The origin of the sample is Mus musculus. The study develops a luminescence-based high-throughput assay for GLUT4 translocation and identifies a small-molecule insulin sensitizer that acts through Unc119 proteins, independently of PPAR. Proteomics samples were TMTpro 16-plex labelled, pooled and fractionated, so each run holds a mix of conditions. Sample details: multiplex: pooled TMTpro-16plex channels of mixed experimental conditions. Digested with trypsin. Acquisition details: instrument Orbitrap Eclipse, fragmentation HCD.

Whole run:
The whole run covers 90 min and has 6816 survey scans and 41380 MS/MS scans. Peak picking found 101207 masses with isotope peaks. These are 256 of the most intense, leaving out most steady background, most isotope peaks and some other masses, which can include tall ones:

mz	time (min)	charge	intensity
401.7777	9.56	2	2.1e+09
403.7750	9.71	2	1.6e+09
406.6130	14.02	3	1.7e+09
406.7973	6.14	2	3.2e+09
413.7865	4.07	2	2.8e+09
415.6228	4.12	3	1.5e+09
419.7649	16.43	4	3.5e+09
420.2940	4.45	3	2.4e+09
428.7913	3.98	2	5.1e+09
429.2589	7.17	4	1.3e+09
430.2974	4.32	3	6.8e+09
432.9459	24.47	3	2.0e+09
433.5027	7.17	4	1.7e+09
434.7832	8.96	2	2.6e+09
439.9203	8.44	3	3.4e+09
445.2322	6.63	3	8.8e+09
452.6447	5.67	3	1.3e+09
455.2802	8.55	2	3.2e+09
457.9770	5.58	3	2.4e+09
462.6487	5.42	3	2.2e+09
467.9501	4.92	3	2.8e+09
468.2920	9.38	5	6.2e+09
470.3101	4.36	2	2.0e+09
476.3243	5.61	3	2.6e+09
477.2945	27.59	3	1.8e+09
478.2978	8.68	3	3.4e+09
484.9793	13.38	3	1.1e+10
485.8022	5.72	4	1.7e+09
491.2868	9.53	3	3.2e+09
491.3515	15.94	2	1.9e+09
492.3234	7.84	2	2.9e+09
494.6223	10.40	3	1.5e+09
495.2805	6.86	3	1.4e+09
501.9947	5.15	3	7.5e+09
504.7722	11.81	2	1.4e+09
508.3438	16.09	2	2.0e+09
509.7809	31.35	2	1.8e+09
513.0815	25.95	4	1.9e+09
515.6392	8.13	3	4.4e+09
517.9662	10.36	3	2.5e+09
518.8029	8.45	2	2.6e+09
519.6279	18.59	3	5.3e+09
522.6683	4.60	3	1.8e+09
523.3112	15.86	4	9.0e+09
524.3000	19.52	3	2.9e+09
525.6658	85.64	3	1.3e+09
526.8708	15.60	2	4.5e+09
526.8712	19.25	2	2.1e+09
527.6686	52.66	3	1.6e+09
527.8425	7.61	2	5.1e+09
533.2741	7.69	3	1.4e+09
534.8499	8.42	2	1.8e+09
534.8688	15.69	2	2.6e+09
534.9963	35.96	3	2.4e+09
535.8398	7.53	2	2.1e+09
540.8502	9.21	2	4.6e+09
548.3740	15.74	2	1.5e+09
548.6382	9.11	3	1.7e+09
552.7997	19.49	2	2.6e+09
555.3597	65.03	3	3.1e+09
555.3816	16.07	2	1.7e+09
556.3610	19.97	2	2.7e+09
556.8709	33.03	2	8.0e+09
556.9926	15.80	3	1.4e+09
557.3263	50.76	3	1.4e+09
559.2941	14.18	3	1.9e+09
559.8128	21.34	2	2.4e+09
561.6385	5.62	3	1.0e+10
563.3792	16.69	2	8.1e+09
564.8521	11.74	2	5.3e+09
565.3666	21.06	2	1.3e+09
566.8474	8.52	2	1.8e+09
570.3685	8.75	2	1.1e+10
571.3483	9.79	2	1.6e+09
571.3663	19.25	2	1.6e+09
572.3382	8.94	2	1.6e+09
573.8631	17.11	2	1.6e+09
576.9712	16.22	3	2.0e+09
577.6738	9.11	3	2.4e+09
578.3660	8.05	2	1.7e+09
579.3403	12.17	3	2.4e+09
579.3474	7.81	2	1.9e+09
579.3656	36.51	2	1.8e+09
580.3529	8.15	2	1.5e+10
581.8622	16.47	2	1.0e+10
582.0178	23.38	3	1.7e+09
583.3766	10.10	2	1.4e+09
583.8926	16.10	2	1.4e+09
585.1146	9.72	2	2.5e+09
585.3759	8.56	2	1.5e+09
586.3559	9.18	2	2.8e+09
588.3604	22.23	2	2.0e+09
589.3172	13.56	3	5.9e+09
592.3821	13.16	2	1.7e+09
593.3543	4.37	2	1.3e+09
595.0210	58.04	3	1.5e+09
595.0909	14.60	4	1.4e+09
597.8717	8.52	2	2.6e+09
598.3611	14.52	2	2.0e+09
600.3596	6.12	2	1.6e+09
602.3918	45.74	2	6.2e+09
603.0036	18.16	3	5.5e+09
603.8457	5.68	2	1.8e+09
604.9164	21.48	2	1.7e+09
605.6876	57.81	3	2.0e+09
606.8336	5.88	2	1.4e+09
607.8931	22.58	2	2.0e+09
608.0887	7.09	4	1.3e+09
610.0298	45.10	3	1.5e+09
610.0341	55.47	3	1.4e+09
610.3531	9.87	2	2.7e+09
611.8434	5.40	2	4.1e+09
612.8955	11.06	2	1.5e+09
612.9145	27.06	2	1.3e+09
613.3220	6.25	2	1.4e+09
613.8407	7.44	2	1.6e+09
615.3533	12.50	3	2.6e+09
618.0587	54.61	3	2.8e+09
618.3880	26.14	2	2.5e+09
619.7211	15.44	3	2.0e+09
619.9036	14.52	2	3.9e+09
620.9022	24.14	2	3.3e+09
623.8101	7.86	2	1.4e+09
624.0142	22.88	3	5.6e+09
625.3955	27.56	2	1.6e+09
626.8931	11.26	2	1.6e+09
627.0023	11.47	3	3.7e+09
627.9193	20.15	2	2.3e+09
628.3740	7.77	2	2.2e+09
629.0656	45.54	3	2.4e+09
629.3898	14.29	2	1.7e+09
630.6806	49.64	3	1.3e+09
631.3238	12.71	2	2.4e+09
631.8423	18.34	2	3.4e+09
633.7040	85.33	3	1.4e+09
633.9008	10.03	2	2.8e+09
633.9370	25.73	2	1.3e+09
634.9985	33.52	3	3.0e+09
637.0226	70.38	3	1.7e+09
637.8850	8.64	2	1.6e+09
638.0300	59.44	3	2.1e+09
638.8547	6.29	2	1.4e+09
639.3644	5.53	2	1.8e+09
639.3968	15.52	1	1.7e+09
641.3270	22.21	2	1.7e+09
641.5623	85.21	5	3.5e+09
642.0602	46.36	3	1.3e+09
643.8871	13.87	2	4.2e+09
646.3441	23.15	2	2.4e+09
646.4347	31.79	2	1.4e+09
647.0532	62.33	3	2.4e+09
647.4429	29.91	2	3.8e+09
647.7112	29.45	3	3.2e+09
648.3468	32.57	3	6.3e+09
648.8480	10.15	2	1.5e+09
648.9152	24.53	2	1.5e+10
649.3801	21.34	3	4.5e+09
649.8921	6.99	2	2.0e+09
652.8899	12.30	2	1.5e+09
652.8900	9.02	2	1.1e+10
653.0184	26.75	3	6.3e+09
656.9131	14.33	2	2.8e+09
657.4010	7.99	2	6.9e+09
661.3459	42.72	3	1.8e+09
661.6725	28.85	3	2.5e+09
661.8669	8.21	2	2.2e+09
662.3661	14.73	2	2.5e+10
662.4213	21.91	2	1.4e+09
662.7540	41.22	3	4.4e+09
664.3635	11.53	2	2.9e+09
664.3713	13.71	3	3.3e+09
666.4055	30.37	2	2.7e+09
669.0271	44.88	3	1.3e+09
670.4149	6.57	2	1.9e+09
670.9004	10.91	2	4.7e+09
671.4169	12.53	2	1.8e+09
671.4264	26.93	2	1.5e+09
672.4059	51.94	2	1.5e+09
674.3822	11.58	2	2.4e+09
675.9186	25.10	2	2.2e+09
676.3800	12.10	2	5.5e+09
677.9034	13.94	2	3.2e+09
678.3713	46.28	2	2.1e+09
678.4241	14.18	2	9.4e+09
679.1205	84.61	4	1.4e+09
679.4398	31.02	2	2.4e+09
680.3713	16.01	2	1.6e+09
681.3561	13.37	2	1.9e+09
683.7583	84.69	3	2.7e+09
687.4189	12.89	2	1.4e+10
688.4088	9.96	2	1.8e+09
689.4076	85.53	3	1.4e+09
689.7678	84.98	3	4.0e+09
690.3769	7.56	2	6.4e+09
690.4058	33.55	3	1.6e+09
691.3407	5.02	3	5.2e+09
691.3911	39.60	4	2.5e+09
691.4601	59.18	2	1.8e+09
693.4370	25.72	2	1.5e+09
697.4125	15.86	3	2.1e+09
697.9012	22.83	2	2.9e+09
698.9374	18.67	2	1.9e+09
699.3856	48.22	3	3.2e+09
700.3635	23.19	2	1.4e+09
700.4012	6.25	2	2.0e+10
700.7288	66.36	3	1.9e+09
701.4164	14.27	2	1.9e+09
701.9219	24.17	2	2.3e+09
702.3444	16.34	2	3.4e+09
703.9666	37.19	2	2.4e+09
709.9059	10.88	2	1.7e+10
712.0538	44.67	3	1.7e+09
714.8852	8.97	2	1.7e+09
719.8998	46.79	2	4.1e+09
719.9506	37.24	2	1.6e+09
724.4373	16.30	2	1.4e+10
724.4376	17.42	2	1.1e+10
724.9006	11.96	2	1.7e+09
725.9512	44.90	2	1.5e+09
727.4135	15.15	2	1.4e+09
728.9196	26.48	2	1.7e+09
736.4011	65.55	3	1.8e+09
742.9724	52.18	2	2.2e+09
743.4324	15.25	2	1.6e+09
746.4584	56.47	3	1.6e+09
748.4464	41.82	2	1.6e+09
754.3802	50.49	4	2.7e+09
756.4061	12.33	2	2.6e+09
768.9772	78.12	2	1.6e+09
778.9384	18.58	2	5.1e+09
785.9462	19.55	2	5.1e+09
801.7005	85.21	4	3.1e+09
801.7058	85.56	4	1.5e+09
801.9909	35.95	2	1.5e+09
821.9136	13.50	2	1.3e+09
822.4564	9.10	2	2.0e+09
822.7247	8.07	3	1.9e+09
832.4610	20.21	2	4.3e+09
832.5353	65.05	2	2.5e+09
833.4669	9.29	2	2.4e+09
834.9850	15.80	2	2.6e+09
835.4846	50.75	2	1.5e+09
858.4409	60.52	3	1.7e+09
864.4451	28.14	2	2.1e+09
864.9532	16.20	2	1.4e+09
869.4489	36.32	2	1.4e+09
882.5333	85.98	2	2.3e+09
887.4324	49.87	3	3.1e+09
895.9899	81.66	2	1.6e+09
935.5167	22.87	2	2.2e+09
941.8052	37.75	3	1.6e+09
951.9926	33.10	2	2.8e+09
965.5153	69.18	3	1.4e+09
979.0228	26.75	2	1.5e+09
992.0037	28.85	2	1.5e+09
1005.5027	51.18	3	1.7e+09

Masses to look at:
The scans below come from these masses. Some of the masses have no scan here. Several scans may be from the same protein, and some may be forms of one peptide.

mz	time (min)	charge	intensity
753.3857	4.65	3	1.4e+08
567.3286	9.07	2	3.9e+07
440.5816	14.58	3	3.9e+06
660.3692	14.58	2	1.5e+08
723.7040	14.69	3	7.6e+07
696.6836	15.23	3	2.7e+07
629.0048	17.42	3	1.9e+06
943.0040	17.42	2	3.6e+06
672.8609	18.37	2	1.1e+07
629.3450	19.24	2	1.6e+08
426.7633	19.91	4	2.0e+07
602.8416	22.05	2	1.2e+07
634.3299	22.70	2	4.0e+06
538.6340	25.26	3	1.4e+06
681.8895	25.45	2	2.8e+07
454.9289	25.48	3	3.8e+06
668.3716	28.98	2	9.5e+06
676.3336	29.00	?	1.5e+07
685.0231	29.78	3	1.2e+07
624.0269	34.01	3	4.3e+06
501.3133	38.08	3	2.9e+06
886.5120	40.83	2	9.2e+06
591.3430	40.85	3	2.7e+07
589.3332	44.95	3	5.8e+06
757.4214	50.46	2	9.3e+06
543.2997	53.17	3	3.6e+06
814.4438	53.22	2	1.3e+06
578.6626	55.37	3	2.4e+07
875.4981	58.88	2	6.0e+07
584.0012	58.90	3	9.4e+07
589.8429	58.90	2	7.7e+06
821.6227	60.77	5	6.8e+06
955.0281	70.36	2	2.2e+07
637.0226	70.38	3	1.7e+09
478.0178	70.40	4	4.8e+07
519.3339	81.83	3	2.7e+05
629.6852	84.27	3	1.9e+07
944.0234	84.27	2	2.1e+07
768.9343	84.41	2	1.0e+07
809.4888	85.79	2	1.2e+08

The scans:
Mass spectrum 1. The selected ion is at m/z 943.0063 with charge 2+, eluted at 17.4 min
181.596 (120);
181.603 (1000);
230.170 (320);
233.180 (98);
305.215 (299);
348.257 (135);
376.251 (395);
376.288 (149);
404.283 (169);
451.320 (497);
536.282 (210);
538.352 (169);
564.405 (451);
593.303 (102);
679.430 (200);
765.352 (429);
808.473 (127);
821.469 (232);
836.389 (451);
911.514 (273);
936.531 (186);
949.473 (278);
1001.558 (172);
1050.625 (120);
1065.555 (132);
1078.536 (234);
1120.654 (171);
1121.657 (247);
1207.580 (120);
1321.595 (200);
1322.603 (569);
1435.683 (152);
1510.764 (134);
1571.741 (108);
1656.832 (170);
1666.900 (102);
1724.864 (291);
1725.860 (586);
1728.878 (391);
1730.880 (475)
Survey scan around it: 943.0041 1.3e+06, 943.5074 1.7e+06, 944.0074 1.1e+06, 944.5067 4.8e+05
Peak assignments:
mz,ion
451.320,y1
564.405,y2
679.430,y3
808.473,y4
936.531,y5
1120.654,y7
376.251,b1
536.282,b2
593.303,b3
765.352,b5
836.389,b6
949.473,b7
1321.595,b10
348.257,a1
305.215,tag ion
Peptide: [+304.2071]-AC[+57.0215]GGDAIQEDLK[+304.2071]
Match confidence: high

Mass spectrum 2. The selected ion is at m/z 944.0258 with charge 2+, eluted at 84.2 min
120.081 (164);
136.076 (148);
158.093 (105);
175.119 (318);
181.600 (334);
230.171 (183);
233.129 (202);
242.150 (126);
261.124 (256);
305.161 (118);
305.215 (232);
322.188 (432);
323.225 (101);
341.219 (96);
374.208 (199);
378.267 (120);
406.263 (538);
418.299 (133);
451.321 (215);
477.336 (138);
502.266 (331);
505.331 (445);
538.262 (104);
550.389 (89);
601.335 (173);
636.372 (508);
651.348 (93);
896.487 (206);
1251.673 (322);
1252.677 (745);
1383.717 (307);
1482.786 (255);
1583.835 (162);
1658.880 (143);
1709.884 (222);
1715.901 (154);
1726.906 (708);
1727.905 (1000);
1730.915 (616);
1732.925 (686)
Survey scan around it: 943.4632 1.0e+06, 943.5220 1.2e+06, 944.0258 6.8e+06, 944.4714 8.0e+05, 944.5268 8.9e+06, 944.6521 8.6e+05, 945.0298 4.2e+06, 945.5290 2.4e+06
Peak assignments:
mz,ion
175.119,y1
322.188,y2
538.262,y4
651.348,y5
1251.673,y10
406.263,b1
505.331,b2
636.372,b3
896.487,b5
158.093,y1-NH3
305.161,y2-NH3
378.267,a1
477.336,a2
341.219,internal LQV
374.208,internal PYL
502.266,internal PYLQ
601.335,internal PYLQV
120.081,Imm-F
136.076,Imm-Y
305.215,tag ion
Peptide: [+304.2071]-TVMPYLQVLSEFR
Match confidence: high

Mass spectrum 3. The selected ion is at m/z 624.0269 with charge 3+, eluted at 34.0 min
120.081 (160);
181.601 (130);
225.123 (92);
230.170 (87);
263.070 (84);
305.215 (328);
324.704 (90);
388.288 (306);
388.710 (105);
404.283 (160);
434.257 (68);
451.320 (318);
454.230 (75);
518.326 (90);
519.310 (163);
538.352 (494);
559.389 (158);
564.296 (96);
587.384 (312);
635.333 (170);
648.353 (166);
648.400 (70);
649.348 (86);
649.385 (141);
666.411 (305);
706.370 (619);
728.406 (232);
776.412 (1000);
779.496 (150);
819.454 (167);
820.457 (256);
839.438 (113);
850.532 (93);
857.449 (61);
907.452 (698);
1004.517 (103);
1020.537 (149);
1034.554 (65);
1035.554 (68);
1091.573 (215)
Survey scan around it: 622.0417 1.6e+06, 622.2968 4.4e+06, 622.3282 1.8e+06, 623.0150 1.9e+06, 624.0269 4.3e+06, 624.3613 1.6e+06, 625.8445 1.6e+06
Peak assignments:
mz,ion
451.320,y1
538.352,y2
666.411,y3
779.496,y4
850.532,y5
404.283,b1
519.310,b2
648.353,b3
776.412,b4
907.452,b5
1020.537,b6
1091.573,b7
648.400,y3-H2O
649.385,y3-NH3
324.704,y3-H2O 2+
305.215,tag ion
Peptide: [+304.2071]-VDEQMLAIQSK[+304.2071]
Match confidence: high

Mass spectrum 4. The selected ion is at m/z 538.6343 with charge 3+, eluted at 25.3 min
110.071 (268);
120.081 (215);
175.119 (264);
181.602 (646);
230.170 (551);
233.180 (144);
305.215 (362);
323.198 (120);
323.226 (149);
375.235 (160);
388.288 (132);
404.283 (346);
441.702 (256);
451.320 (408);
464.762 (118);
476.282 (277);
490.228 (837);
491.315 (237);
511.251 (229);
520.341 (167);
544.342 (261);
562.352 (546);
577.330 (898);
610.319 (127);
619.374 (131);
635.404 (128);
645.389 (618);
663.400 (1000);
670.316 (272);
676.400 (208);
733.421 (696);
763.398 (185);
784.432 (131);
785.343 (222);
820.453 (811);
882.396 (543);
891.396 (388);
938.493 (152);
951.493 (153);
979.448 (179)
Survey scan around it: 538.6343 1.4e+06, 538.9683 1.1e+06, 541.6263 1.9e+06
Peak assignments:
mz,ion
175.119,y1
375.235,y3
476.282,y4
577.330,y5
676.400,y6
733.421,y7
820.453,y8
951.493,y9
404.283,b1
491.315,b2
562.352,b3
663.400,b4
938.493,b7
544.342,b3-H2O
645.389,b4-H2O
635.404,a4
305.215,tag ion
Peptide: [+304.2071]-VSATMSGVTTSLR
Match confidence: high

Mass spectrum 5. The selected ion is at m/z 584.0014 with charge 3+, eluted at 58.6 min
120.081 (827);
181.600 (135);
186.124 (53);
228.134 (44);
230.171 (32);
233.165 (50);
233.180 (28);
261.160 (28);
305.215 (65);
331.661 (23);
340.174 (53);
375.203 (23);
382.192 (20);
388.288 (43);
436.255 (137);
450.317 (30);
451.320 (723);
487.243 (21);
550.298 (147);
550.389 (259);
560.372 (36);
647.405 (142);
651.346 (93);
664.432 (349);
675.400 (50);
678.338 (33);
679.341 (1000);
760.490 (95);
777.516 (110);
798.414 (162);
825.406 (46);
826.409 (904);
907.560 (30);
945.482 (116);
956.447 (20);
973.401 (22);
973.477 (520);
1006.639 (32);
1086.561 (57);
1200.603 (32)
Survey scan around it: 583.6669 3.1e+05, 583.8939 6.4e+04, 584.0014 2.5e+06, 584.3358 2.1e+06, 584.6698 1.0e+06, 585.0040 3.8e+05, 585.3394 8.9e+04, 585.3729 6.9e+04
Peak assignments:
mz,ion
451.320,y1
550.389,y2
664.432,y3
777.516,y4
436.255,b1
550.298,b2
679.341,b3
826.409,b4
973.477,b5
1086.561,b6
1200.603,b7
647.405,y3-NH3
760.490,y4-NH3
907.560,y5-NH3
956.447,b5-NH3
651.346,a3
798.414,a4
945.482,a5
228.134,internal LN
233.165,internal FL-CO
261.160,internal FL
375.203,internal FLN
120.081,Imm-F
305.215,tag ion
Peptide: [+304.2071]-MNEFFLNVK[+304.2071]
Match confidence: high

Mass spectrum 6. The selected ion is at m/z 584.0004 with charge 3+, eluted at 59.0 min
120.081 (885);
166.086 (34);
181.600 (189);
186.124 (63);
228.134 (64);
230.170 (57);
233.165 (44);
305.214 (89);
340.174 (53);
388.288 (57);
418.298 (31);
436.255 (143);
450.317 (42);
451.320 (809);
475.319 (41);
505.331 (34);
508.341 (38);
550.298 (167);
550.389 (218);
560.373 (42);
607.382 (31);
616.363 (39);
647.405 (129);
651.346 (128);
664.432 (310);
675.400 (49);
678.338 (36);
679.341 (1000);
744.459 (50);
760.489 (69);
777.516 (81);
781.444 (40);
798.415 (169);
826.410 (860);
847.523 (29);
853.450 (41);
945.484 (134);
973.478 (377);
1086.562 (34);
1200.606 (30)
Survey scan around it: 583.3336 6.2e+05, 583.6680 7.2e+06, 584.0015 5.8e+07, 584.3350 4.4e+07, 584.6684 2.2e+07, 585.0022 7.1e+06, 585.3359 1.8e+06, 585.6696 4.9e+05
The same precursor as scan 5 and at about the same time. Shared peaks include that scan's b4, b5, b6, b7, y1, y2, y3 and y4.
Peak assignments:
mz,ion
451.320,y1
550.389,y2
664.432,y3
777.516,y4
436.255,b1
550.298,b2
679.341,b3
826.410,b4
973.478,b5
1086.562,b6
1200.606,b7
647.405,y3-NH3
760.489,y4-NH3
651.346,a3
798.415,a4
945.484,a5
228.134,internal LN
120.081,Imm-F
305.214,tag ion
Peptide: [+304.2071]-MNEFFLNVK[+304.2071]
Match confidence: high

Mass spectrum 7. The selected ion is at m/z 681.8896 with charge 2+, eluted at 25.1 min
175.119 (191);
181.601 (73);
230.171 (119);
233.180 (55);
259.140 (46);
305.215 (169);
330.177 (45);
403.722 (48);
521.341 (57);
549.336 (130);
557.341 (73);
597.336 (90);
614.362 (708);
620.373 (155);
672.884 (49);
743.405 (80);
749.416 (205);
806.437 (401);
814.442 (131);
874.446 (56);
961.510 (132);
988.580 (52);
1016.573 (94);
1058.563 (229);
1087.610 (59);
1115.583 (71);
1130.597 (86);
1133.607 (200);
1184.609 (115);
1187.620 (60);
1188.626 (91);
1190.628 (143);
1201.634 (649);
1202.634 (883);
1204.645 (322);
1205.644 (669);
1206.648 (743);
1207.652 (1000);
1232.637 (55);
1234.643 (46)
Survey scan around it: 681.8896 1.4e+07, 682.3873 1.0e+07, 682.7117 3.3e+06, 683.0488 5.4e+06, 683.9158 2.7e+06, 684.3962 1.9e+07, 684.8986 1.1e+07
Peak assignments:
mz,ion
175.119,y1
557.341,y5
614.362,y6
743.405,y7
814.442,y8
961.510,y9
549.336,b2
620.373,b3
749.416,b4
806.437,b5
1016.573,b7
1087.610,b8
259.140,y2-NH3
330.177,y3-NH3
597.336,y6-NH3
521.341,a2
988.580,a7
672.884,prec-H2O 2+
305.215,tag ion
Peptide: [+304.2071]-PFAEGPLATR
Match confidence: high

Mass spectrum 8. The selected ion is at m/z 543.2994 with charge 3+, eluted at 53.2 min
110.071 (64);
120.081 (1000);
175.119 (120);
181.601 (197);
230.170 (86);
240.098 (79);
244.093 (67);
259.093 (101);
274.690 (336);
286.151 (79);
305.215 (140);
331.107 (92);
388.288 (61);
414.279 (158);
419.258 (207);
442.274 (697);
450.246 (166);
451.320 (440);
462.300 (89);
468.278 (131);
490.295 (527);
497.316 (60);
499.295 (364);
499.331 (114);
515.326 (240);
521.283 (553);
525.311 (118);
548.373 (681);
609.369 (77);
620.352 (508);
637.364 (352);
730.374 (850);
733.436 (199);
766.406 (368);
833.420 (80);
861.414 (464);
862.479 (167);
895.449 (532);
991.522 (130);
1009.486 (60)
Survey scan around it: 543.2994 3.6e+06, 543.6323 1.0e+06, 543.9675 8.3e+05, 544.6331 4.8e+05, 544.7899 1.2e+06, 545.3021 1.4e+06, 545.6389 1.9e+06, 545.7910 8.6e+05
Peak assignments:
mz,ion
175.119,y1
450.246,y3
521.283,y4
620.352,y5
733.436,y6
862.479,y7
991.522,y8
419.258,b1
490.295,b2
637.364,b3
766.406,b4
895.449,b5
286.151,y2-NH3
462.300,a2
609.369,a3
259.093,internal EE
120.081,Imm-F
305.215,tag ion
Peptide: [+304.2071]-NAFEELVAFQR
Match confidence: high

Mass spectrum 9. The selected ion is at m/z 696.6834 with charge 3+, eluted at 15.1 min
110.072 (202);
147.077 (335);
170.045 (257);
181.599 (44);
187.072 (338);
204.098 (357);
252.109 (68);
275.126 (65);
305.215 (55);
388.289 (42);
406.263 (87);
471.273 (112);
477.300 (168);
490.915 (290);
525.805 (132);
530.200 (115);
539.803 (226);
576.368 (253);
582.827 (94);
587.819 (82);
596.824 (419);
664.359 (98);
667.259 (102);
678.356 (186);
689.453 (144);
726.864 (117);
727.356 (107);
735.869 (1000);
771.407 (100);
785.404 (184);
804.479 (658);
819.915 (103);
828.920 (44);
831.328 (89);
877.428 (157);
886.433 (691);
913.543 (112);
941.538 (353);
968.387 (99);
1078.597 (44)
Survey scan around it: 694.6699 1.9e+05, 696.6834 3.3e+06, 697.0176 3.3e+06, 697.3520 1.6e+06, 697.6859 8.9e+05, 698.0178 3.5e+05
Peak assignments:
mz,ion
147.077,y1
204.098,y2
406.263,b1
477.300,b2
576.368,b3
689.453,b4
804.479,b5
941.538,b6
471.273,b6 2+
1078.597,b7
539.803,b7 2+
596.824,b8 2+
678.356,b9 2+
735.869,b10 2+
785.404,b11 2+
828.920,b12 2+
886.433,b13 2+
187.072,y2-NH3
587.819,b8-H2O 2+
726.864,b10-H2O 2+
727.356,b10-NH3 2+
819.915,b12-H2O 2+
877.428,b13-H2O 2+
913.543,a6
252.109,internal HN
275.126,internal HH
530.200,internal HNYD
110.072,Imm-H
305.215,tag ion
Peptide: [+304.2071]-TAVIDHHNYDVSDLGQ
Match confidence: high

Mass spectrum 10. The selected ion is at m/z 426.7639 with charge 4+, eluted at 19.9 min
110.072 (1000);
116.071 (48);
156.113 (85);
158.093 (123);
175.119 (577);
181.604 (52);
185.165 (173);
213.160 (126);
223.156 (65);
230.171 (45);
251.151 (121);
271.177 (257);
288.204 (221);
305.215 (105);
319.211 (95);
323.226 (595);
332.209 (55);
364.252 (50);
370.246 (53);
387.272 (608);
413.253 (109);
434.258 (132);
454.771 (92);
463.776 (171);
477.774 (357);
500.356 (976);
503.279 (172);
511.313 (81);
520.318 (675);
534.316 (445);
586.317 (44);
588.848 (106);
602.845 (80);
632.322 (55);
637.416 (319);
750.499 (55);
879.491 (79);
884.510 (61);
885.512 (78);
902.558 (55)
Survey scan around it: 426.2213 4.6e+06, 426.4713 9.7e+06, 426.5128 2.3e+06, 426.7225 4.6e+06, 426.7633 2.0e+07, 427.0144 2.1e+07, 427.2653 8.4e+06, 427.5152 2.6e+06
Peak assignments: no ion series assigned
Peptide: unidentified

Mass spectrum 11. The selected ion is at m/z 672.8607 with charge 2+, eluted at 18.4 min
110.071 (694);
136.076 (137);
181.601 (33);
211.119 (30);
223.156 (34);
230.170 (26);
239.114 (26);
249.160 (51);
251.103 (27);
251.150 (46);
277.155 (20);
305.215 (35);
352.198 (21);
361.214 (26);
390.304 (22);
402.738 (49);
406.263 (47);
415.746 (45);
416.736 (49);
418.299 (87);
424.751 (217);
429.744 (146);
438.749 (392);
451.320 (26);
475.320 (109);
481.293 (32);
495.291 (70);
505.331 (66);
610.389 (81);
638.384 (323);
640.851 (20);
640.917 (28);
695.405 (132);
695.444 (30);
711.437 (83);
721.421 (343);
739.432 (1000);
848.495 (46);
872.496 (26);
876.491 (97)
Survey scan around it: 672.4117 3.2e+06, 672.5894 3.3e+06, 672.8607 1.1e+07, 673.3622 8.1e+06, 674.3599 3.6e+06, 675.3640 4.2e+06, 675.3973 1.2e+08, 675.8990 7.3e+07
Peak assignments:
mz,ion
418.299,b1
475.320,b2
638.384,b3
739.432,b4
876.491,b5
438.749,b5 2+
495.291,b6 2+
721.421,b4-H2O
429.744,b5-H2O 2+
390.304,a1
610.389,a3
711.437,a4
848.495,a5
211.119,internal TH-CO
223.156,internal HL-CO
239.114,internal TH
249.160,internal LY-CO
251.103,internal YS
251.150,internal HL
277.155,internal LY
352.198,internal THL
110.071,Imm-H
136.076,Imm-Y
305.215,tag ion
Peptide: [+304.2071]-LGYTHLYSS
Match confidence: fairly high

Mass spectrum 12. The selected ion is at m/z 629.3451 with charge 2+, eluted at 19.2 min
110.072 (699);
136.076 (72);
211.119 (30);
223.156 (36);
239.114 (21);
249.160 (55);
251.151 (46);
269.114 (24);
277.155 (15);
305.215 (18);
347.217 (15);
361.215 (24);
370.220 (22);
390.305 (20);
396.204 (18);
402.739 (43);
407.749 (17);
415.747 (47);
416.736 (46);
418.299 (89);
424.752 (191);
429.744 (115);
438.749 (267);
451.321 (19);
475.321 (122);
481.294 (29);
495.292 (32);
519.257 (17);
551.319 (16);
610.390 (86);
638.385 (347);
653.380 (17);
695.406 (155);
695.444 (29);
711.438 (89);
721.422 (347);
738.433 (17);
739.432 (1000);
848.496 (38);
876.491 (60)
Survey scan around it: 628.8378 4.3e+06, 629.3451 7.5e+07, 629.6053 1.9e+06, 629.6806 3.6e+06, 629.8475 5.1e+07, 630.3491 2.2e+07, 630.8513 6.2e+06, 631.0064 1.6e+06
Relative to scan 11, the neutral mass is about 87.03 Da lighter. Recurring here: that scan's b1, b2, b3, b4, b5, b5 2+ and b6 2+.
Peak assignments:
mz,ion
269.114,y2
519.257,y4
418.299,b1
475.321,b2
638.385,b3
739.432,b4
876.491,b5
438.749,b5 2+
495.292,b6 2+
721.422,b4-H2O
429.744,b5-H2O 2+
390.305,a1
610.390,a3
711.438,a4
848.496,a5
211.119,internal TH-CO
223.156,internal HL-CO
239.114,internal TH
249.160,internal LY-CO
251.151,internal HL
277.155,internal LY
110.072,Imm-H
136.076,Imm-Y
305.215,tag ion
Peptide: [+304.2071]-LGYTHLYS
Match confidence: high

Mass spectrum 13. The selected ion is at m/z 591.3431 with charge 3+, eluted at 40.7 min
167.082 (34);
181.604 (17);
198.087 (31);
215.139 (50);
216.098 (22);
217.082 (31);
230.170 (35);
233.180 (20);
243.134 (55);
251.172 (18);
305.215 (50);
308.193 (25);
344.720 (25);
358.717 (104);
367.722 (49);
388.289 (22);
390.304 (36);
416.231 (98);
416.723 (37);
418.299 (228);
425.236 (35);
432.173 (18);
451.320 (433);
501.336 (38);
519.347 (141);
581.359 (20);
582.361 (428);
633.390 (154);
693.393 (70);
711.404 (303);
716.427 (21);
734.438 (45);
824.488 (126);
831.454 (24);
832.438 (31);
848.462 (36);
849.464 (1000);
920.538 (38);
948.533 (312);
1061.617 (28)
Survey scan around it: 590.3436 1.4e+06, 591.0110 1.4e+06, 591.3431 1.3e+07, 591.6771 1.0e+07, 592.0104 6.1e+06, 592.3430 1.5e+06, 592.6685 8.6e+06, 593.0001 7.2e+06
Peak assignments:
mz,ion
451.320,y1
582.361,y2
711.404,y3
824.488,y4
418.299,b1
519.347,b2
633.390,b3
734.438,b4
849.464,b5
948.533,b6
1061.617,b7
693.393,y3-H2O
501.336,b2-H2O
716.427,b4-H2O
831.454,b5-H2O
832.438,b5-NH3
390.304,a1
920.538,a6
198.087,internal TN-H2O
215.139,internal LE-CO
216.098,internal TN
217.082,internal TD
243.134,internal LE
432.173,internal TNTD
305.215,tag ion
Peptide: [+304.2071]-ITNTDVLEMK[+304.2071]
Match confidence: high

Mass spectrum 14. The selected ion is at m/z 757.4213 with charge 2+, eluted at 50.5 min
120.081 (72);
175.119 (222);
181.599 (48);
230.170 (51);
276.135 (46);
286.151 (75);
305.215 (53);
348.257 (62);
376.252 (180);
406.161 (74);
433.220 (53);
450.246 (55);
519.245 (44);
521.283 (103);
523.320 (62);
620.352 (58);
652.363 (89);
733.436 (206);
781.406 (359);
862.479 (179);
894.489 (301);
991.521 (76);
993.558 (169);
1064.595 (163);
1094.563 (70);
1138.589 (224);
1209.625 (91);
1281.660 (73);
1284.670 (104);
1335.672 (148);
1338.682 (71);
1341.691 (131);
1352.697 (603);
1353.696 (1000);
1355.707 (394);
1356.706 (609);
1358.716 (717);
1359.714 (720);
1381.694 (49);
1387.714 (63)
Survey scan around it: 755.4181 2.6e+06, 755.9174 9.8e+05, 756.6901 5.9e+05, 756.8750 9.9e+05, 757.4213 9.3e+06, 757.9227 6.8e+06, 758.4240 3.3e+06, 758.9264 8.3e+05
Relative to scan 8, the neutral mass is about 114.05 Da lighter. The peaks in common include scan 8's y1, y3, y4, y5, y6, y7 and y8. Moved by the same mass: scan 8's b2 to 376.252 (b1 here), b3 to 523.320 (b2 here), b4 to 652.363 (b3 here), b5 to 781.406 (b4 here).
Peak assignments:
mz,ion
175.119,y1
450.246,y3
521.283,y4
620.352,y5
733.436,y6
862.479,y7
991.521,y8
1138.589,y9
376.252,b1
523.320,b2
652.363,b3
781.406,b4
894.489,b5
993.558,b6
1064.595,b7
286.151,y2-NH3
433.220,y3-NH3
348.257,a1
406.161,internal FEE
519.245,internal FEEL
120.081,Imm-F
305.215,tag ion
Peptide: [+304.2071]-AFEELVAFQR
Match confidence: high

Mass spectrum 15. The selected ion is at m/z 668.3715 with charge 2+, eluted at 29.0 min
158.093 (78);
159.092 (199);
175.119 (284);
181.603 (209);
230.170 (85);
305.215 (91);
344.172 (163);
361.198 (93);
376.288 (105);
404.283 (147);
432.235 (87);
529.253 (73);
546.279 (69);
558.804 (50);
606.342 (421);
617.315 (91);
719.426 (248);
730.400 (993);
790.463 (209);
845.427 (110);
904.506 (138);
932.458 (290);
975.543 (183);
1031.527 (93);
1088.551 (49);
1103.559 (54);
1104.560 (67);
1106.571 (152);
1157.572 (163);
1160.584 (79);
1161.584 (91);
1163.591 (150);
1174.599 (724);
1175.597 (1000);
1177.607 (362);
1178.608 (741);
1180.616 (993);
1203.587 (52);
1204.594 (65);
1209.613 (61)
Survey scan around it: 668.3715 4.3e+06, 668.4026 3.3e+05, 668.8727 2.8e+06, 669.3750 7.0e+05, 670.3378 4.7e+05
Peak assignments:
mz,ion
175.119,y1
361.198,y2
432.235,y3
546.279,y4
617.315,y5
730.400,y6
845.427,y7
932.458,y8
404.283,b1
606.342,b3
719.426,b4
790.463,b5
904.506,b6
975.543,b7
158.093,y1-NH3
344.172,y2-NH3
529.253,y4-NH3
376.288,a1
159.092,Imm-W
305.215,tag ion
Peptide: [+304.2071]-VSDIANAWR
Match confidence: high

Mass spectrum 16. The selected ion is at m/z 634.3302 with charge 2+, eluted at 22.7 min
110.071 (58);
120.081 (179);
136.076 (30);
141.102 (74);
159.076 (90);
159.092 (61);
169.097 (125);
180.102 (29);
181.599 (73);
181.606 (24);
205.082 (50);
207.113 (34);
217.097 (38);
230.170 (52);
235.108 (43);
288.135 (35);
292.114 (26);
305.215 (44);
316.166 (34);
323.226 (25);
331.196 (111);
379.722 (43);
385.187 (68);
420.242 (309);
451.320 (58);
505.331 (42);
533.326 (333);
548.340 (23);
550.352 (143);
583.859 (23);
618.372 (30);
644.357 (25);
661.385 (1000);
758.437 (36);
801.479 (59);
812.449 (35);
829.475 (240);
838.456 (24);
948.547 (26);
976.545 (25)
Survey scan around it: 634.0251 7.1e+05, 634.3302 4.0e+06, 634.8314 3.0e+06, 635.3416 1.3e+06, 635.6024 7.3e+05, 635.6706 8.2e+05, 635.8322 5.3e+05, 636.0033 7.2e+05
Peak assignments:
mz,ion
205.082,y2
292.114,y3
420.242,b1
533.326,b2
661.385,b3
758.437,b4
829.475,b5
976.545,b6
644.357,b3-NH3
812.449,b5-NH3
505.331,a2
801.479,a5
948.547,a6
141.102,internal PA-CO
159.076,internal SA
169.097,internal PA
207.113,internal FS-CO
217.097,internal FS-H2O
235.108,internal FS
316.166,internal PAF
120.081,Imm-F
305.215,tag ion
Peptide: [+304.2071]-DIQPAFSAD
Match confidence: high

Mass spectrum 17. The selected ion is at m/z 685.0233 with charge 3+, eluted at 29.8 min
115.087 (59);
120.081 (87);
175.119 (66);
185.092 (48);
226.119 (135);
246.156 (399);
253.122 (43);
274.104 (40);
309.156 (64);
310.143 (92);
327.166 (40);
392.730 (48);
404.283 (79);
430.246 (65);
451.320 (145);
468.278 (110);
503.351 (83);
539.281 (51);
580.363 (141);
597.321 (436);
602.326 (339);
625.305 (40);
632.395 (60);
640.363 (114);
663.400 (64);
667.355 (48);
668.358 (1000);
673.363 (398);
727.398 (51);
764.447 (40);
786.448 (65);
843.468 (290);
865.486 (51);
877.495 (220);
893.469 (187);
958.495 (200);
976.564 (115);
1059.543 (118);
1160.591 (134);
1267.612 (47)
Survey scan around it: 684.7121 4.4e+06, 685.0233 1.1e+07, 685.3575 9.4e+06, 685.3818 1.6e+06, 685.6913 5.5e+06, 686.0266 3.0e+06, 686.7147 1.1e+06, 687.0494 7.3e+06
Peak assignments:
mz,ion
175.119,y1
246.156,y2
602.326,y6
673.363,y7
786.448,y8
843.468,y9
958.495,y10
1059.543,y11
1160.591,y12
468.278,b1
597.321,b2
668.358,b3
893.469,b5
1267.612,b9
640.363,a3
226.119,internal PQ
274.104,internal TDG
309.156,internal PQT-H2O
327.166,internal PQT
Peptide: [+304.2071]-YEAPQTTDGLAGALDAR
Match confidence: high

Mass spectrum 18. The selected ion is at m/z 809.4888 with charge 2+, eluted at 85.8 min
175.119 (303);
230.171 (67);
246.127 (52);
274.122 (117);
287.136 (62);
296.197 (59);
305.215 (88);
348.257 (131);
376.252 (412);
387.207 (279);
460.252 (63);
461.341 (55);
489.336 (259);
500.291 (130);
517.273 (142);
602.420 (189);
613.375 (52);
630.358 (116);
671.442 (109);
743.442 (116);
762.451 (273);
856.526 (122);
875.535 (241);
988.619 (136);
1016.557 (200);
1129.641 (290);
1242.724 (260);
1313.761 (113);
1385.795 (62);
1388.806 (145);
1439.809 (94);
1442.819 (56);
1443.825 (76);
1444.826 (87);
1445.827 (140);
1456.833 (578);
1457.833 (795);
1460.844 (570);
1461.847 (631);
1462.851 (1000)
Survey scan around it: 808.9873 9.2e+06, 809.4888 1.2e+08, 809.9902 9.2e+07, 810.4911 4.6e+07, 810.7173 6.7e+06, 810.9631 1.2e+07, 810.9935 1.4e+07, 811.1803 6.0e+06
Peak assignments:
mz,ion
175.119,y1
460.252,y4
517.273,y5
630.358,y6
743.442,y7
856.526,y8
1016.557,y9
1129.641,y10
1242.724,y11
376.252,b1
489.336,b2
602.420,b3
762.451,b4
875.535,b5
988.619,b6
287.136,y2-NH3
348.257,a1
461.341,a2
387.207,internal ILC[+57.0215]
500.291,internal ILC[+57.0215]L
305.215,tag ion
Peptide: [+304.2071]-AILC[+57.0215]LLLGGVER
Match confidence: high

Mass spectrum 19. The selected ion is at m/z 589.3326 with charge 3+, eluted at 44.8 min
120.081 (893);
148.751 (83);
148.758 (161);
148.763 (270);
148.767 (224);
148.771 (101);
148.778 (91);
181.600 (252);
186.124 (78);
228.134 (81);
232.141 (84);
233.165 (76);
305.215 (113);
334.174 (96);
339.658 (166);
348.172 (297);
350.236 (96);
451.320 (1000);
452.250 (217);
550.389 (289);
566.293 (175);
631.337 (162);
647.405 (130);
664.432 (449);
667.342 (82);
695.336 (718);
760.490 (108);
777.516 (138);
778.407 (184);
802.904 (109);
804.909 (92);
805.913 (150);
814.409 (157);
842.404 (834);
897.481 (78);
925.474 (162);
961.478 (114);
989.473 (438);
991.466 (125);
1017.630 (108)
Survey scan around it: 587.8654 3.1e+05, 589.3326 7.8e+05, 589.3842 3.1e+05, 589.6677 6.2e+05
Compared with scan 5, the neutral mass is about 15.99 Da heavier. Recurring here: scan 5's y1, y2, y3 and y4. Moved by the same mass: that scan's b1 to 452.250, b2 to 566.293, b3 to 695.336, b4 to 842.404, b5 to 989.473.
Peak assignments:
mz,ion
451.320,y1
550.389,y2
664.432,y3
777.516,y4
452.250,b1
566.293,b2
695.336,b3
842.404,b4
989.473,b5
647.405,y3-NH3
760.490,y4-NH3
631.337,b3-CH4SO
778.407,b4-CH4SO
925.474,b5-CH4SO
667.342,a3
814.409,a4
961.478,a5
228.134,internal LN
120.081,Imm-F
305.215,tag ion
Peptide: [+304.2071]-M[+15.9949]NEFFLNVK[+304.2071]
Match confidence: high

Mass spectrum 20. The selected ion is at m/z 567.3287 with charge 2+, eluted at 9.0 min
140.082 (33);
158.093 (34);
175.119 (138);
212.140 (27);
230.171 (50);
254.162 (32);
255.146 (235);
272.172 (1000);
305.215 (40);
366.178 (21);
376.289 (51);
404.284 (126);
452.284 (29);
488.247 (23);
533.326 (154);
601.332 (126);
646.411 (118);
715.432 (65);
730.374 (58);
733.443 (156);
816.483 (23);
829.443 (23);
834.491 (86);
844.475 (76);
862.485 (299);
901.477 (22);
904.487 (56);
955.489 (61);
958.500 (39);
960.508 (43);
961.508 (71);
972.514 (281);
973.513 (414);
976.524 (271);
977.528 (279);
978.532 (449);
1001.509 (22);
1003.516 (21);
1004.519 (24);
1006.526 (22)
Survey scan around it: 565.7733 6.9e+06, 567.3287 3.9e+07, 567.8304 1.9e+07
Peak assignments:
mz,ion
175.119,y1
272.172,y2
488.247,y4
601.332,y5
730.374,y6
404.284,b1
533.326,b2
646.411,b3
733.443,b4
862.485,b5
158.093,y1-NH3
254.162,y2-H2O
255.146,y2-NH3
715.432,b4-H2O
844.475,b5-H2O
376.289,a1
834.491,a5
305.215,tag ion
Peptide: [+304.2071]-VELSEPR
Match confidence: high

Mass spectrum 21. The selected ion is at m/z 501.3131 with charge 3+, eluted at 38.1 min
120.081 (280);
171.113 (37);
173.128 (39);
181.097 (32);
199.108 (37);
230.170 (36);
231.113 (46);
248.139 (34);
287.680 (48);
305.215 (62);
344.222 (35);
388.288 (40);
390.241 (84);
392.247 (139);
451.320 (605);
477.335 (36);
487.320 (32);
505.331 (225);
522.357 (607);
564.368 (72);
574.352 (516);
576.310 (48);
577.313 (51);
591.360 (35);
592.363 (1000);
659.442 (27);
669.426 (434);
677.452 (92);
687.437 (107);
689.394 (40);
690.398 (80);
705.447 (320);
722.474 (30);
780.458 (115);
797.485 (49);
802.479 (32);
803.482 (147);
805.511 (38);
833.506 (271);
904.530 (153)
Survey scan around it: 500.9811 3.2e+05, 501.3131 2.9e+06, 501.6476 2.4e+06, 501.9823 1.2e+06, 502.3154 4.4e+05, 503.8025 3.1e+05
Peak assignments:
mz,ion
451.320,y1
522.357,y2
669.426,y3
797.485,y4
392.247,b1
505.331,b2
592.363,b3
705.447,b4
833.506,b5
780.458,y4-NH3
487.320,b2-H2O
574.352,b3-H2O
687.437,b4-H2O
477.335,a2
564.368,a3
677.452,a4
805.511,a5
120.081,Imm-F
305.215,tag ion
Peptide: [+304.2071]-SLSIQFAK[+304.2071]
Match confidence: high

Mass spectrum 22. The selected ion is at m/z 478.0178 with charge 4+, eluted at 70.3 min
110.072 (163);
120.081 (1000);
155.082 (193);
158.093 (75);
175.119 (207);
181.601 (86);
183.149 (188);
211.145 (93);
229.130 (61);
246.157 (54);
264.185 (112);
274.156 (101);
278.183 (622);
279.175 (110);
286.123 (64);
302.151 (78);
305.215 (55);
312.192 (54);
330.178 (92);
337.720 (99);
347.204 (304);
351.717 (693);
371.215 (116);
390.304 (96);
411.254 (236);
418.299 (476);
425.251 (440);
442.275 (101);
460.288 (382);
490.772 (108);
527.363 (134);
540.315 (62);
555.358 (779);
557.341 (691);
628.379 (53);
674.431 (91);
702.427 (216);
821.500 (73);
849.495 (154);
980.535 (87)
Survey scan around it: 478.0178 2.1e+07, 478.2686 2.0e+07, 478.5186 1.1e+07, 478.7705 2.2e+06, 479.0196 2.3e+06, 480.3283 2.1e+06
Peak assignments:
mz,ion
175.119,y1
246.157,y2
347.204,y3
460.288,y4
557.341,y5
279.175,y5 2+
628.379,y6
418.299,b1
555.358,b2
278.183,b2 2+
702.427,b3
351.717,b3 2+
849.495,b4
425.251,b4 2+
980.535,b5
490.772,b5 2+
158.093,y1-NH3
229.130,y2-NH3
330.178,y3-NH3
442.275,y4-H2O
540.315,y5-NH3
390.304,a1
527.363,a2
674.431,a3
821.500,a4
155.082,internal PG
183.149,internal PL-CO
211.145,internal PL
286.123,internal MPG
302.151,internal PGF
312.192,internal PLT
110.072,Imm-H
120.081,Imm-F
305.215,tag ion
Peptide: [+304.2071]-LHFFMPGFAPLTAR
Match confidence: high

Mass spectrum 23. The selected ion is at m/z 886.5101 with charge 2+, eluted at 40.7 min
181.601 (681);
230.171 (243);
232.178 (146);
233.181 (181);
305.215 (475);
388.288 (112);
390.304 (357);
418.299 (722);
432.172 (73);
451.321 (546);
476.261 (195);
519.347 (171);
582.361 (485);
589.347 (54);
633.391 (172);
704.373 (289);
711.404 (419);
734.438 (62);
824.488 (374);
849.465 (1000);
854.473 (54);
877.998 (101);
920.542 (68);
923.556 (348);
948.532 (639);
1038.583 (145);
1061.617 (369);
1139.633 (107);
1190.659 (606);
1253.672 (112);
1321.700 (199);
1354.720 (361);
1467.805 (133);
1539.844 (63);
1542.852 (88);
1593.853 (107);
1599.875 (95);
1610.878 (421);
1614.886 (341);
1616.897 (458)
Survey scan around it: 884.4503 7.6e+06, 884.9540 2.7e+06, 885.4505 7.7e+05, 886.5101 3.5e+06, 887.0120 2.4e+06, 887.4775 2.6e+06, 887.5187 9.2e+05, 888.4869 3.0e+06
The same neutral mass as scan 13, at another charge and at about the same time. Shared peaks include that scan's b4, b5, b6, b7, y1, y2, y3 and y4.
Peak assignments:
mz,ion
451.321,y1
582.361,y2
711.404,y3
824.488,y4
923.556,y5
1038.583,y6
1139.633,y7
1253.672,y8
1354.720,y9
418.299,b1
519.347,b2
633.391,b3
734.438,b4
849.465,b5
948.532,b6
1061.617,b7
1190.659,b8
1321.700,b9
390.304,a1
920.542,a6
877.998,prec-NH3 2+
432.172,internal TNTD
305.215,tag ion
Peptide: [+304.2071]-ITNTDVLEMK[+304.2071]
Match confidence: high

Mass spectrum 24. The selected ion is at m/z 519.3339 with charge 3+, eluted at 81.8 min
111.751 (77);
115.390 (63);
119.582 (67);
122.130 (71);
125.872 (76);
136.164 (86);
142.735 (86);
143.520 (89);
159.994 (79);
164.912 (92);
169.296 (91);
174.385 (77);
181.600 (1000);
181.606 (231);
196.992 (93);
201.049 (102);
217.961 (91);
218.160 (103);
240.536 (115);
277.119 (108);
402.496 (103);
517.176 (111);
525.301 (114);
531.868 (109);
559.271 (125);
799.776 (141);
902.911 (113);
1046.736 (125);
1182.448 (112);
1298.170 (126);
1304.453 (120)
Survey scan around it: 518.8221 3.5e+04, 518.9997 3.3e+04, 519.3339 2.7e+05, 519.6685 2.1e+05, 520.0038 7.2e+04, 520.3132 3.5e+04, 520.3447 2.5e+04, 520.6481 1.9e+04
Peak assignments: no ion series assigned
Peptide: no peptide assigned

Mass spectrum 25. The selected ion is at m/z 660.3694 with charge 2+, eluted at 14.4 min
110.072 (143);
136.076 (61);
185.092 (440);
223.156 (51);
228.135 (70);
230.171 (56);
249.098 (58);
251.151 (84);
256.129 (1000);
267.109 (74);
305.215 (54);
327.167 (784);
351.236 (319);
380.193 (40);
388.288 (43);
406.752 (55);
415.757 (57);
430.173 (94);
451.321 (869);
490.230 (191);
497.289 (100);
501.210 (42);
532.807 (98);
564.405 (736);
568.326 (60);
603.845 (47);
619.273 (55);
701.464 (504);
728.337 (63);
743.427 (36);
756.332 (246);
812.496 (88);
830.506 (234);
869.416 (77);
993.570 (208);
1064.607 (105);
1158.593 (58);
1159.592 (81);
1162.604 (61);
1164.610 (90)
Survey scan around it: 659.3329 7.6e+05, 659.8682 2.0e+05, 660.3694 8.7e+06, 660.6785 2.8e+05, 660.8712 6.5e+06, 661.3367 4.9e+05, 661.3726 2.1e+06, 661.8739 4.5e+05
Peak assignments:
mz,ion
451.321,y1
564.405,y2
701.464,y3
830.506,y4
415.757,y4 2+
993.570,y5
497.289,y5 2+
1064.607,y6
532.807,y6 2+
568.326,y7 2+
603.845,y8 2+
185.092,b2
256.129,b3
327.167,b4
490.230,b5
619.273,b6
756.332,b7
869.416,b8
812.496,y4-H2O
406.752,y4-H2O 2+
228.135,a3
728.337,a7
223.156,internal HL-CO
249.098,internal EH-H2O
251.151,internal HL
267.109,internal EH
380.193,internal EHL
430.173,internal YEH
501.210,internal AYEH
110.072,Imm-H
136.076,Imm-Y
305.215,tag ion
Peptide: [+42.0106]-AAAAYEHLK[+304.2071]
Match confidence: high

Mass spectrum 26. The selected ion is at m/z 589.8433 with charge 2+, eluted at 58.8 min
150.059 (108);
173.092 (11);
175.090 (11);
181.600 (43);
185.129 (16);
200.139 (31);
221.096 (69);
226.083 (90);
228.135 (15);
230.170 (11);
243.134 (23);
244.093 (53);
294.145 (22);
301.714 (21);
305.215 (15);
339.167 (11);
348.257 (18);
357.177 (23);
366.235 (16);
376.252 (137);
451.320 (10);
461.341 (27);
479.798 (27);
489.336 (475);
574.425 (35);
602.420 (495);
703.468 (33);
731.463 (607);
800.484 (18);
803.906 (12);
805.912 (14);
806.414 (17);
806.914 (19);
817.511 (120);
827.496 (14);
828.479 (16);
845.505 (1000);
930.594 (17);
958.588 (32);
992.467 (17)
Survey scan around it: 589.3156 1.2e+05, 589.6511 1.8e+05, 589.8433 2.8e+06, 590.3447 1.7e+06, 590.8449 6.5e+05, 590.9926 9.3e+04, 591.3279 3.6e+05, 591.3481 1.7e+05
Peak assignments:
mz,ion
150.059,y1
221.096,y2
376.252,b1
489.336,b2
602.420,b3
731.463,b4
845.505,b5
958.588,b6
827.496,b5-H2O
828.479,b5-NH3
348.257,a1
461.341,a2
574.425,a3
703.468,a4
817.511,a5
930.594,a6
185.129,internal IA
200.139,internal NI-CO
226.083,internal EN-H2O
228.135,internal NI
243.134,internal LE
244.093,internal EN
339.167,internal LEN-H2O
357.177,internal LEN
305.215,tag ion
Peptide: [+304.2071]-ALLENIAM
Match confidence: high

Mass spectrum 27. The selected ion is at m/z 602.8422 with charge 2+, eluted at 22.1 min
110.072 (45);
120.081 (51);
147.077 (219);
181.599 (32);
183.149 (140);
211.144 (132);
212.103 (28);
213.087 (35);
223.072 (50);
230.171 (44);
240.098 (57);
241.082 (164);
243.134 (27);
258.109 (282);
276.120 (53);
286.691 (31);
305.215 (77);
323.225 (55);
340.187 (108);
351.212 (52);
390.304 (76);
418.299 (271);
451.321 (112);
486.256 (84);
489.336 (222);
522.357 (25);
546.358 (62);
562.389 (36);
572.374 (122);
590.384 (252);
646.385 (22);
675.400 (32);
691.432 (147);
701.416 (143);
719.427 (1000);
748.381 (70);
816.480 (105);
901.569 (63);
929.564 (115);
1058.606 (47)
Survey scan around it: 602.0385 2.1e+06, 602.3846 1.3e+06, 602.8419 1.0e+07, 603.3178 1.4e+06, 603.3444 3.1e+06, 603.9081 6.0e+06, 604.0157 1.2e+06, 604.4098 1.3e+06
Peak assignments:
mz,ion
147.077,y1
276.120,y2
486.256,y4
418.299,b1
489.336,b2
590.384,b3
719.427,b4
816.480,b5
929.564,b6
1058.606,b7
258.109,y2-H2O
572.374,b3-H2O
701.416,b4-H2O
390.304,a1
562.389,a3
691.432,a4
901.569,a6
183.149,internal PL-CO
211.144,internal PL
243.134,internal LE
340.187,internal EPL
305.215,tag ion
Peptide: [+304.2071]-LATEPLEQ
Match confidence: high

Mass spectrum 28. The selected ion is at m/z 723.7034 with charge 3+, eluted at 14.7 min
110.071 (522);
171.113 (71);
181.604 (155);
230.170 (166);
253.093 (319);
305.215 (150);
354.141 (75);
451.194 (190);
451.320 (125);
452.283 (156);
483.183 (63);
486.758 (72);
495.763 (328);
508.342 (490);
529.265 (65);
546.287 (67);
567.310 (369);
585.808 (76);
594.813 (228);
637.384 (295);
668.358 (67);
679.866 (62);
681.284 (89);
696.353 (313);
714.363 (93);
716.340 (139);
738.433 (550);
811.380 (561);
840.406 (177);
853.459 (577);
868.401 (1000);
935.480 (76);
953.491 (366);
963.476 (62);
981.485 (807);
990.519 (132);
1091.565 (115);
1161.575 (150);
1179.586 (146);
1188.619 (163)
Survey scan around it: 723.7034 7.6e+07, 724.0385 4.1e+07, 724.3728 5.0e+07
Peak assignments:
mz,ion
451.320,y1
508.342,y2
637.384,y3
738.433,y4
853.459,y5
990.519,y6
495.763,y6 2+
1091.565,y7
546.287,y7 2+
1188.619,y8
594.813,y8 2+
679.866,y10 2+
452.283,b1
567.310,b2
696.353,b3
811.380,b4
868.401,b5
981.485,b6
1179.586,b8
716.340,b10 2+
486.758,y6-H2O 2+
585.808,y8-H2O 2+
963.476,b6-H2O
1161.575,b8-H2O
668.358,a3
840.406,a5
953.491,a6
171.113,internal GL
253.093,internal HD
354.141,internal THD
451.194,internal PTHD
483.183,internal HDTE
681.284,internal PTHDTE
110.071,Imm-H
305.215,tag ion
Peptide: [+304.2071]-FDEN[+0.9840]GLPTHDTEGK[+304.2071]
Match confidence: high

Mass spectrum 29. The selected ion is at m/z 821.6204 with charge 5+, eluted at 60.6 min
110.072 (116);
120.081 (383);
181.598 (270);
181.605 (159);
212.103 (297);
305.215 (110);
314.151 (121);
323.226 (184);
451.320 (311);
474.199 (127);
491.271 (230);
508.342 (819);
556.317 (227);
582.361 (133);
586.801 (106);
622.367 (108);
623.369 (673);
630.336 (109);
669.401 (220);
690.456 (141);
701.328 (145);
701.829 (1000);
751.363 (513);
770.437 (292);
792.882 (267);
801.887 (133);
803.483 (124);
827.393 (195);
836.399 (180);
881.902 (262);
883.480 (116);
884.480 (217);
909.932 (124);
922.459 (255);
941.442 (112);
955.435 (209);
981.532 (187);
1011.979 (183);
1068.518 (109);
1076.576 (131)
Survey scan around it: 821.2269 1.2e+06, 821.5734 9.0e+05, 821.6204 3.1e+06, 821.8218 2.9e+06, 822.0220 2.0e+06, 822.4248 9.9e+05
Peak assignments:
mz,ion
451.320,y1
508.342,y2
623.369,y3
770.437,y4
884.480,y5
981.532,y6
491.271,y6 2+
556.317,b2
669.401,b3
701.829,b9 2+
751.363,b10 2+
801.887,b11 2+
881.902,b12 2+
955.435,b13 2+
1011.979,b14 2+
1068.518,b15 2+
922.459,b21 3+
792.882,b11-H2O 2+
212.103,internal PN
474.199,internal PNFD
630.336,internal PHPGLQ
110.072,Imm-H
120.081,Imm-F
305.215,tag ion
Peptide: [+304.2071]-NHIHSC[+57.0215]FSDVTC[+57.0215]FLLPHPGLQVATSPNFDGK[+304.2071]
Match confidence: high

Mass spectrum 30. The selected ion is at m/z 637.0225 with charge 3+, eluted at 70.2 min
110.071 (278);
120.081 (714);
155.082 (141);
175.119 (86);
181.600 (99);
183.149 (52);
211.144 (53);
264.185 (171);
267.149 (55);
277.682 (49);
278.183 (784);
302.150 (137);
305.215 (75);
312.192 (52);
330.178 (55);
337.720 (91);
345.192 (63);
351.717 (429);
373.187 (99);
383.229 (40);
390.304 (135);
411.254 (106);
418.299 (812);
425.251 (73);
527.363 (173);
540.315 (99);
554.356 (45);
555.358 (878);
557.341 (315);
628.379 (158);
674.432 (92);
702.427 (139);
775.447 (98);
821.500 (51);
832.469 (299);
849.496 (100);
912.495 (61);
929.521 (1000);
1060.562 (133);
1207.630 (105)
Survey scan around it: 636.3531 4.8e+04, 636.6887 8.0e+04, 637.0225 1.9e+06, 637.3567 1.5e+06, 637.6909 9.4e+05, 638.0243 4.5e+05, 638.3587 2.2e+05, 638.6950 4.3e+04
The same neutral mass as scan 22, in a different charge state and at about the same time. Shared peaks include scan 22's b2 2+, b3, b3 2+, b4, b4 2+, y1, y5 and y6.
Peak assignments:
mz,ion
175.119,y1
557.341,y5
628.379,y6
775.447,y7
832.469,y8
929.521,y9
1060.562,y10
1207.630,y11
418.299,b1
555.358,b2
278.183,b2 2+
702.427,b3
351.717,b3 2+
849.496,b4
425.251,b4 2+
330.178,y3-NH3
540.315,y5-NH3
912.495,y9-NH3
390.304,a1
527.363,a2
674.432,a3
821.500,a4
155.082,internal PG
183.149,internal PL-CO
211.144,internal PL
302.150,internal PGF
312.192,internal PLT
373.187,internal PGFA
383.229,internal APLT
110.071,Imm-H
120.081,Imm-F
305.215,tag ion
Peptide: [+304.2071]-LHFFMPGFAPLTAR
Match confidence: high

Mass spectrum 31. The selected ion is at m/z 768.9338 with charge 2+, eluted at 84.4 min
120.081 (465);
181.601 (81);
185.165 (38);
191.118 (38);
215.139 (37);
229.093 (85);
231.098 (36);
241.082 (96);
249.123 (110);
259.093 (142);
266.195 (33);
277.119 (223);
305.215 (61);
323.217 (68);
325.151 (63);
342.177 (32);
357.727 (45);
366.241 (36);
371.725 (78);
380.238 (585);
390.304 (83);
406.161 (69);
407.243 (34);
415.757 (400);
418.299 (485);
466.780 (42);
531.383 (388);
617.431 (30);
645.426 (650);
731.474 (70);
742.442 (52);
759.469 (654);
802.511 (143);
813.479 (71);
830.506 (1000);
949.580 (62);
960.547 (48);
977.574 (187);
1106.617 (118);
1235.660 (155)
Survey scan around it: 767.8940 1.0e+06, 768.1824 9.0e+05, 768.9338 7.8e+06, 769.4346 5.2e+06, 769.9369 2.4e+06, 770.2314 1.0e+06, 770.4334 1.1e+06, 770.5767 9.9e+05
Peak assignments:
mz,ion
418.299,b1
531.383,b2
645.426,b3
759.469,b4
830.506,b5
977.574,b6
1106.617,b7
1235.660,b8
742.442,b4-NH3
813.479,b5-NH3
960.547,b6-NH3
390.304,a1
617.431,a3
731.474,a4
802.511,a5
949.580,a6
229.093,internal NN
231.098,internal EE-CO
241.082,internal EE-H2O
249.123,internal FE-CO
259.093,internal EE
277.119,internal FE
342.177,internal LNN
406.161,internal FEE
120.081,Imm-F
305.215,tag ion
Peptide: [+304.2071]-LLNNAFEELVA
Match confidence: high

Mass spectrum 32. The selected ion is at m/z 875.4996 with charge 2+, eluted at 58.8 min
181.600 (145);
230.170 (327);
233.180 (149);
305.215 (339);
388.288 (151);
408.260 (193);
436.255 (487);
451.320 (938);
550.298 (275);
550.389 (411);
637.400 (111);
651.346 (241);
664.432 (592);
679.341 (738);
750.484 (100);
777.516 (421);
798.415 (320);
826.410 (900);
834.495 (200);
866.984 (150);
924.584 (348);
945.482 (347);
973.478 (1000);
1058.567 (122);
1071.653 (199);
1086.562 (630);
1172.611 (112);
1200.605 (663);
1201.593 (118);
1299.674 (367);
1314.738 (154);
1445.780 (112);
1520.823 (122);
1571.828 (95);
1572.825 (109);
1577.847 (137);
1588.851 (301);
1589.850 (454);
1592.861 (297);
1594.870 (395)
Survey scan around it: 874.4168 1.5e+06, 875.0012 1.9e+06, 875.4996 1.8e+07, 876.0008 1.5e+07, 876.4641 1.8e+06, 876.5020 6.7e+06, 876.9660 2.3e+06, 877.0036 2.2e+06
Same neutral mass as scan 5, in a different charge state and at about the same time. The peaks in common include scan 5's b4, b5, b6, b7, y1, y2, y3 and y4.
Peak assignments:
mz,ion
451.320,y1
550.389,y2
664.432,y3
777.516,y4
924.584,y5
1071.653,y6
1314.738,y8
436.255,b1
550.298,b2
679.341,b3
826.410,b4
973.478,b5
1086.562,b6
1200.605,b7
1299.674,b8
408.260,a1
651.346,a3
798.415,a4
945.482,a5
1058.567,a6
1172.611,a7
866.984,prec-NH3 2+
305.215,tag ion
Peptide: [+304.2071]-MNEFFLNVK[+304.2071]
Match confidence: high

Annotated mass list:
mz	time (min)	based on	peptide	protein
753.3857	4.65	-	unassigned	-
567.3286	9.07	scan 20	[+304.2071]-VELSEPR	Mcm3
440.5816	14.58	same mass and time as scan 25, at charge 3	[+42.0106]-AAAAYEHLK[+304.2071]	Sacm1l
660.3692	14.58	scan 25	[+42.0106]-AAAAYEHLK[+304.2071]	Sacm1l
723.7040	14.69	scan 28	[+304.2071]-FDEN[+0.9840]GLPTHDTEGK[+304.2071]	Cars1
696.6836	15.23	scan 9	[+304.2071]-TAVIDHHNYDVSDLGQ	Ddost
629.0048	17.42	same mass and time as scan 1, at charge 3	[+304.2071]-AC[+57.0215]GGDAIQEDLK[+304.2071]	Carmil1
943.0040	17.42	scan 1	[+304.2071]-AC[+57.0215]GGDAIQEDLK[+304.2071]	Carmil1
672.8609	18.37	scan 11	[+304.2071]-LGYTHLYSS	Ddost
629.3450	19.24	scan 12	[+304.2071]-LGYTHLYS	Ddost
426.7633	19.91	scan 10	unassigned	-
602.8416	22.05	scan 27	[+304.2071]-LATEPLEQ	Cars1
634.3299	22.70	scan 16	[+304.2071]-DIQPAFSAD	Mcm3
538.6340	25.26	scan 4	[+304.2071]-VSATMSGVTTSLR	Tubb3 (or a close relative)
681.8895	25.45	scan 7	[+304.2071]-PFAEGPLATR	Alg9
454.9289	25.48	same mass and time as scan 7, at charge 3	[+304.2071]-PFAEGPLATR	Alg9
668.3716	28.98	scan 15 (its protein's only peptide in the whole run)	[+304.2071]-VSDIANAWR	Actn3 (rests on one peptide)
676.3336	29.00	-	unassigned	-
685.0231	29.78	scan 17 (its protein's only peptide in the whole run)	[+304.2071]-YEAPQTTDGLAGALDAR	Tom1 (rests on one peptide)
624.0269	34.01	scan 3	[+304.2071]-VDEQMLAIQSK[+304.2071]	Tubb3
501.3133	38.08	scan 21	[+304.2071]-SLSIQFAK[+304.2071]	Carmil1
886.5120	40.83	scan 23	[+304.2071]-ITNTDVLEMK[+304.2071]	Tmed5
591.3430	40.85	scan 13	[+304.2071]-ITNTDVLEMK[+304.2071]	Tmed5
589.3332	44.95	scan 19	[+304.2071]-M[+15.9949]NEFFLNVK[+304.2071]	Cars1
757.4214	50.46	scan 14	[+304.2071]-AFEELVAFQR	Mcm3
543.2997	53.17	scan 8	[+304.2071]-NAFEELVAFQR	Mcm3
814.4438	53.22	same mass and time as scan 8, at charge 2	[+304.2071]-NAFEELVAFQR	Mcm3
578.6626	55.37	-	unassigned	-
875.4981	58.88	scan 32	[+304.2071]-MNEFFLNVK[+304.2071]	Cars1
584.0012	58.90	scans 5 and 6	[+304.2071]-MNEFFLNVK[+304.2071]	Cars1
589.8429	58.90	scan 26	[+304.2071]-ALLENIAM	Cars1
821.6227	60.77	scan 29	[+304.2071]-NHIHSC[+57.0215]FSDVTC[+57.0215]FLLPHPGLQVATSPNFDGK[+304.2071]	Atl3
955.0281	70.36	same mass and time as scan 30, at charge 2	[+304.2071]-LHFFMPGFAPLTAR	Tubb3 (or a close relative)
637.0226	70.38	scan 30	[+304.2071]-LHFFMPGFAPLTAR	Tubb3 (or a close relative)
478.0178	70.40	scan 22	[+304.2071]-LHFFMPGFAPLTAR	Tubb3 (or a close relative)
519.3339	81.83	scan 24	unassigned	-
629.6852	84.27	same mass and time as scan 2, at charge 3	[+304.2071]-TVMPYLQVLSEFR	Cars1
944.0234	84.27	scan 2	[+304.2071]-TVMPYLQVLSEFR	Cars1
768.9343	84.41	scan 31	[+304.2071]-LLNNAFEELVA	Mcm3
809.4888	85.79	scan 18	[+304.2071]-AILC[+57.0215]LLLGGVER	Mcm3

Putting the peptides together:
- Scans 1 and 21: 2 peptides of F-actin-uncapping protein LRRC16A (Carmil1, Q6EDY6). These scans cover residues 295-302 and 711-722 of its 1374 residues.
- Scans 2, 5, 6, 19, 26, 27, 28 and 32: 5 peptides of Cysteine--tRNA ligase, cytoplasmic (Cars1, Q9ER72). These scans cover residues 244-251, 542-550, 625-632, 666-678 and 784-797 of its 831 residues.
- Scans 3, 4, 22 and 30: 3 peptides of Tubulin beta-3 chain (Tubb3, Q9ERD7). These scans cover residues 229-241, 263-276 and 326-336 of its 450 residues. 2 of the peptides could also come from a close relative.
- Scans 8, 14, 16, 18, 20 and 31: 6 peptides of DNA replication licensing factor MCM3 (Mcm3, P25206). These scans cover residues 65-78, 271-279, 316-327 and 741-747 of its 812 residues.
- Scans 9, 11 and 12: 3 peptides of Dolichyl-diphosphooligosaccharide--protein glycosyltransferase 48 kDa subunit (Ddost, O54734). These scans cover residues 139-154 and 382-390 of its 441 residues.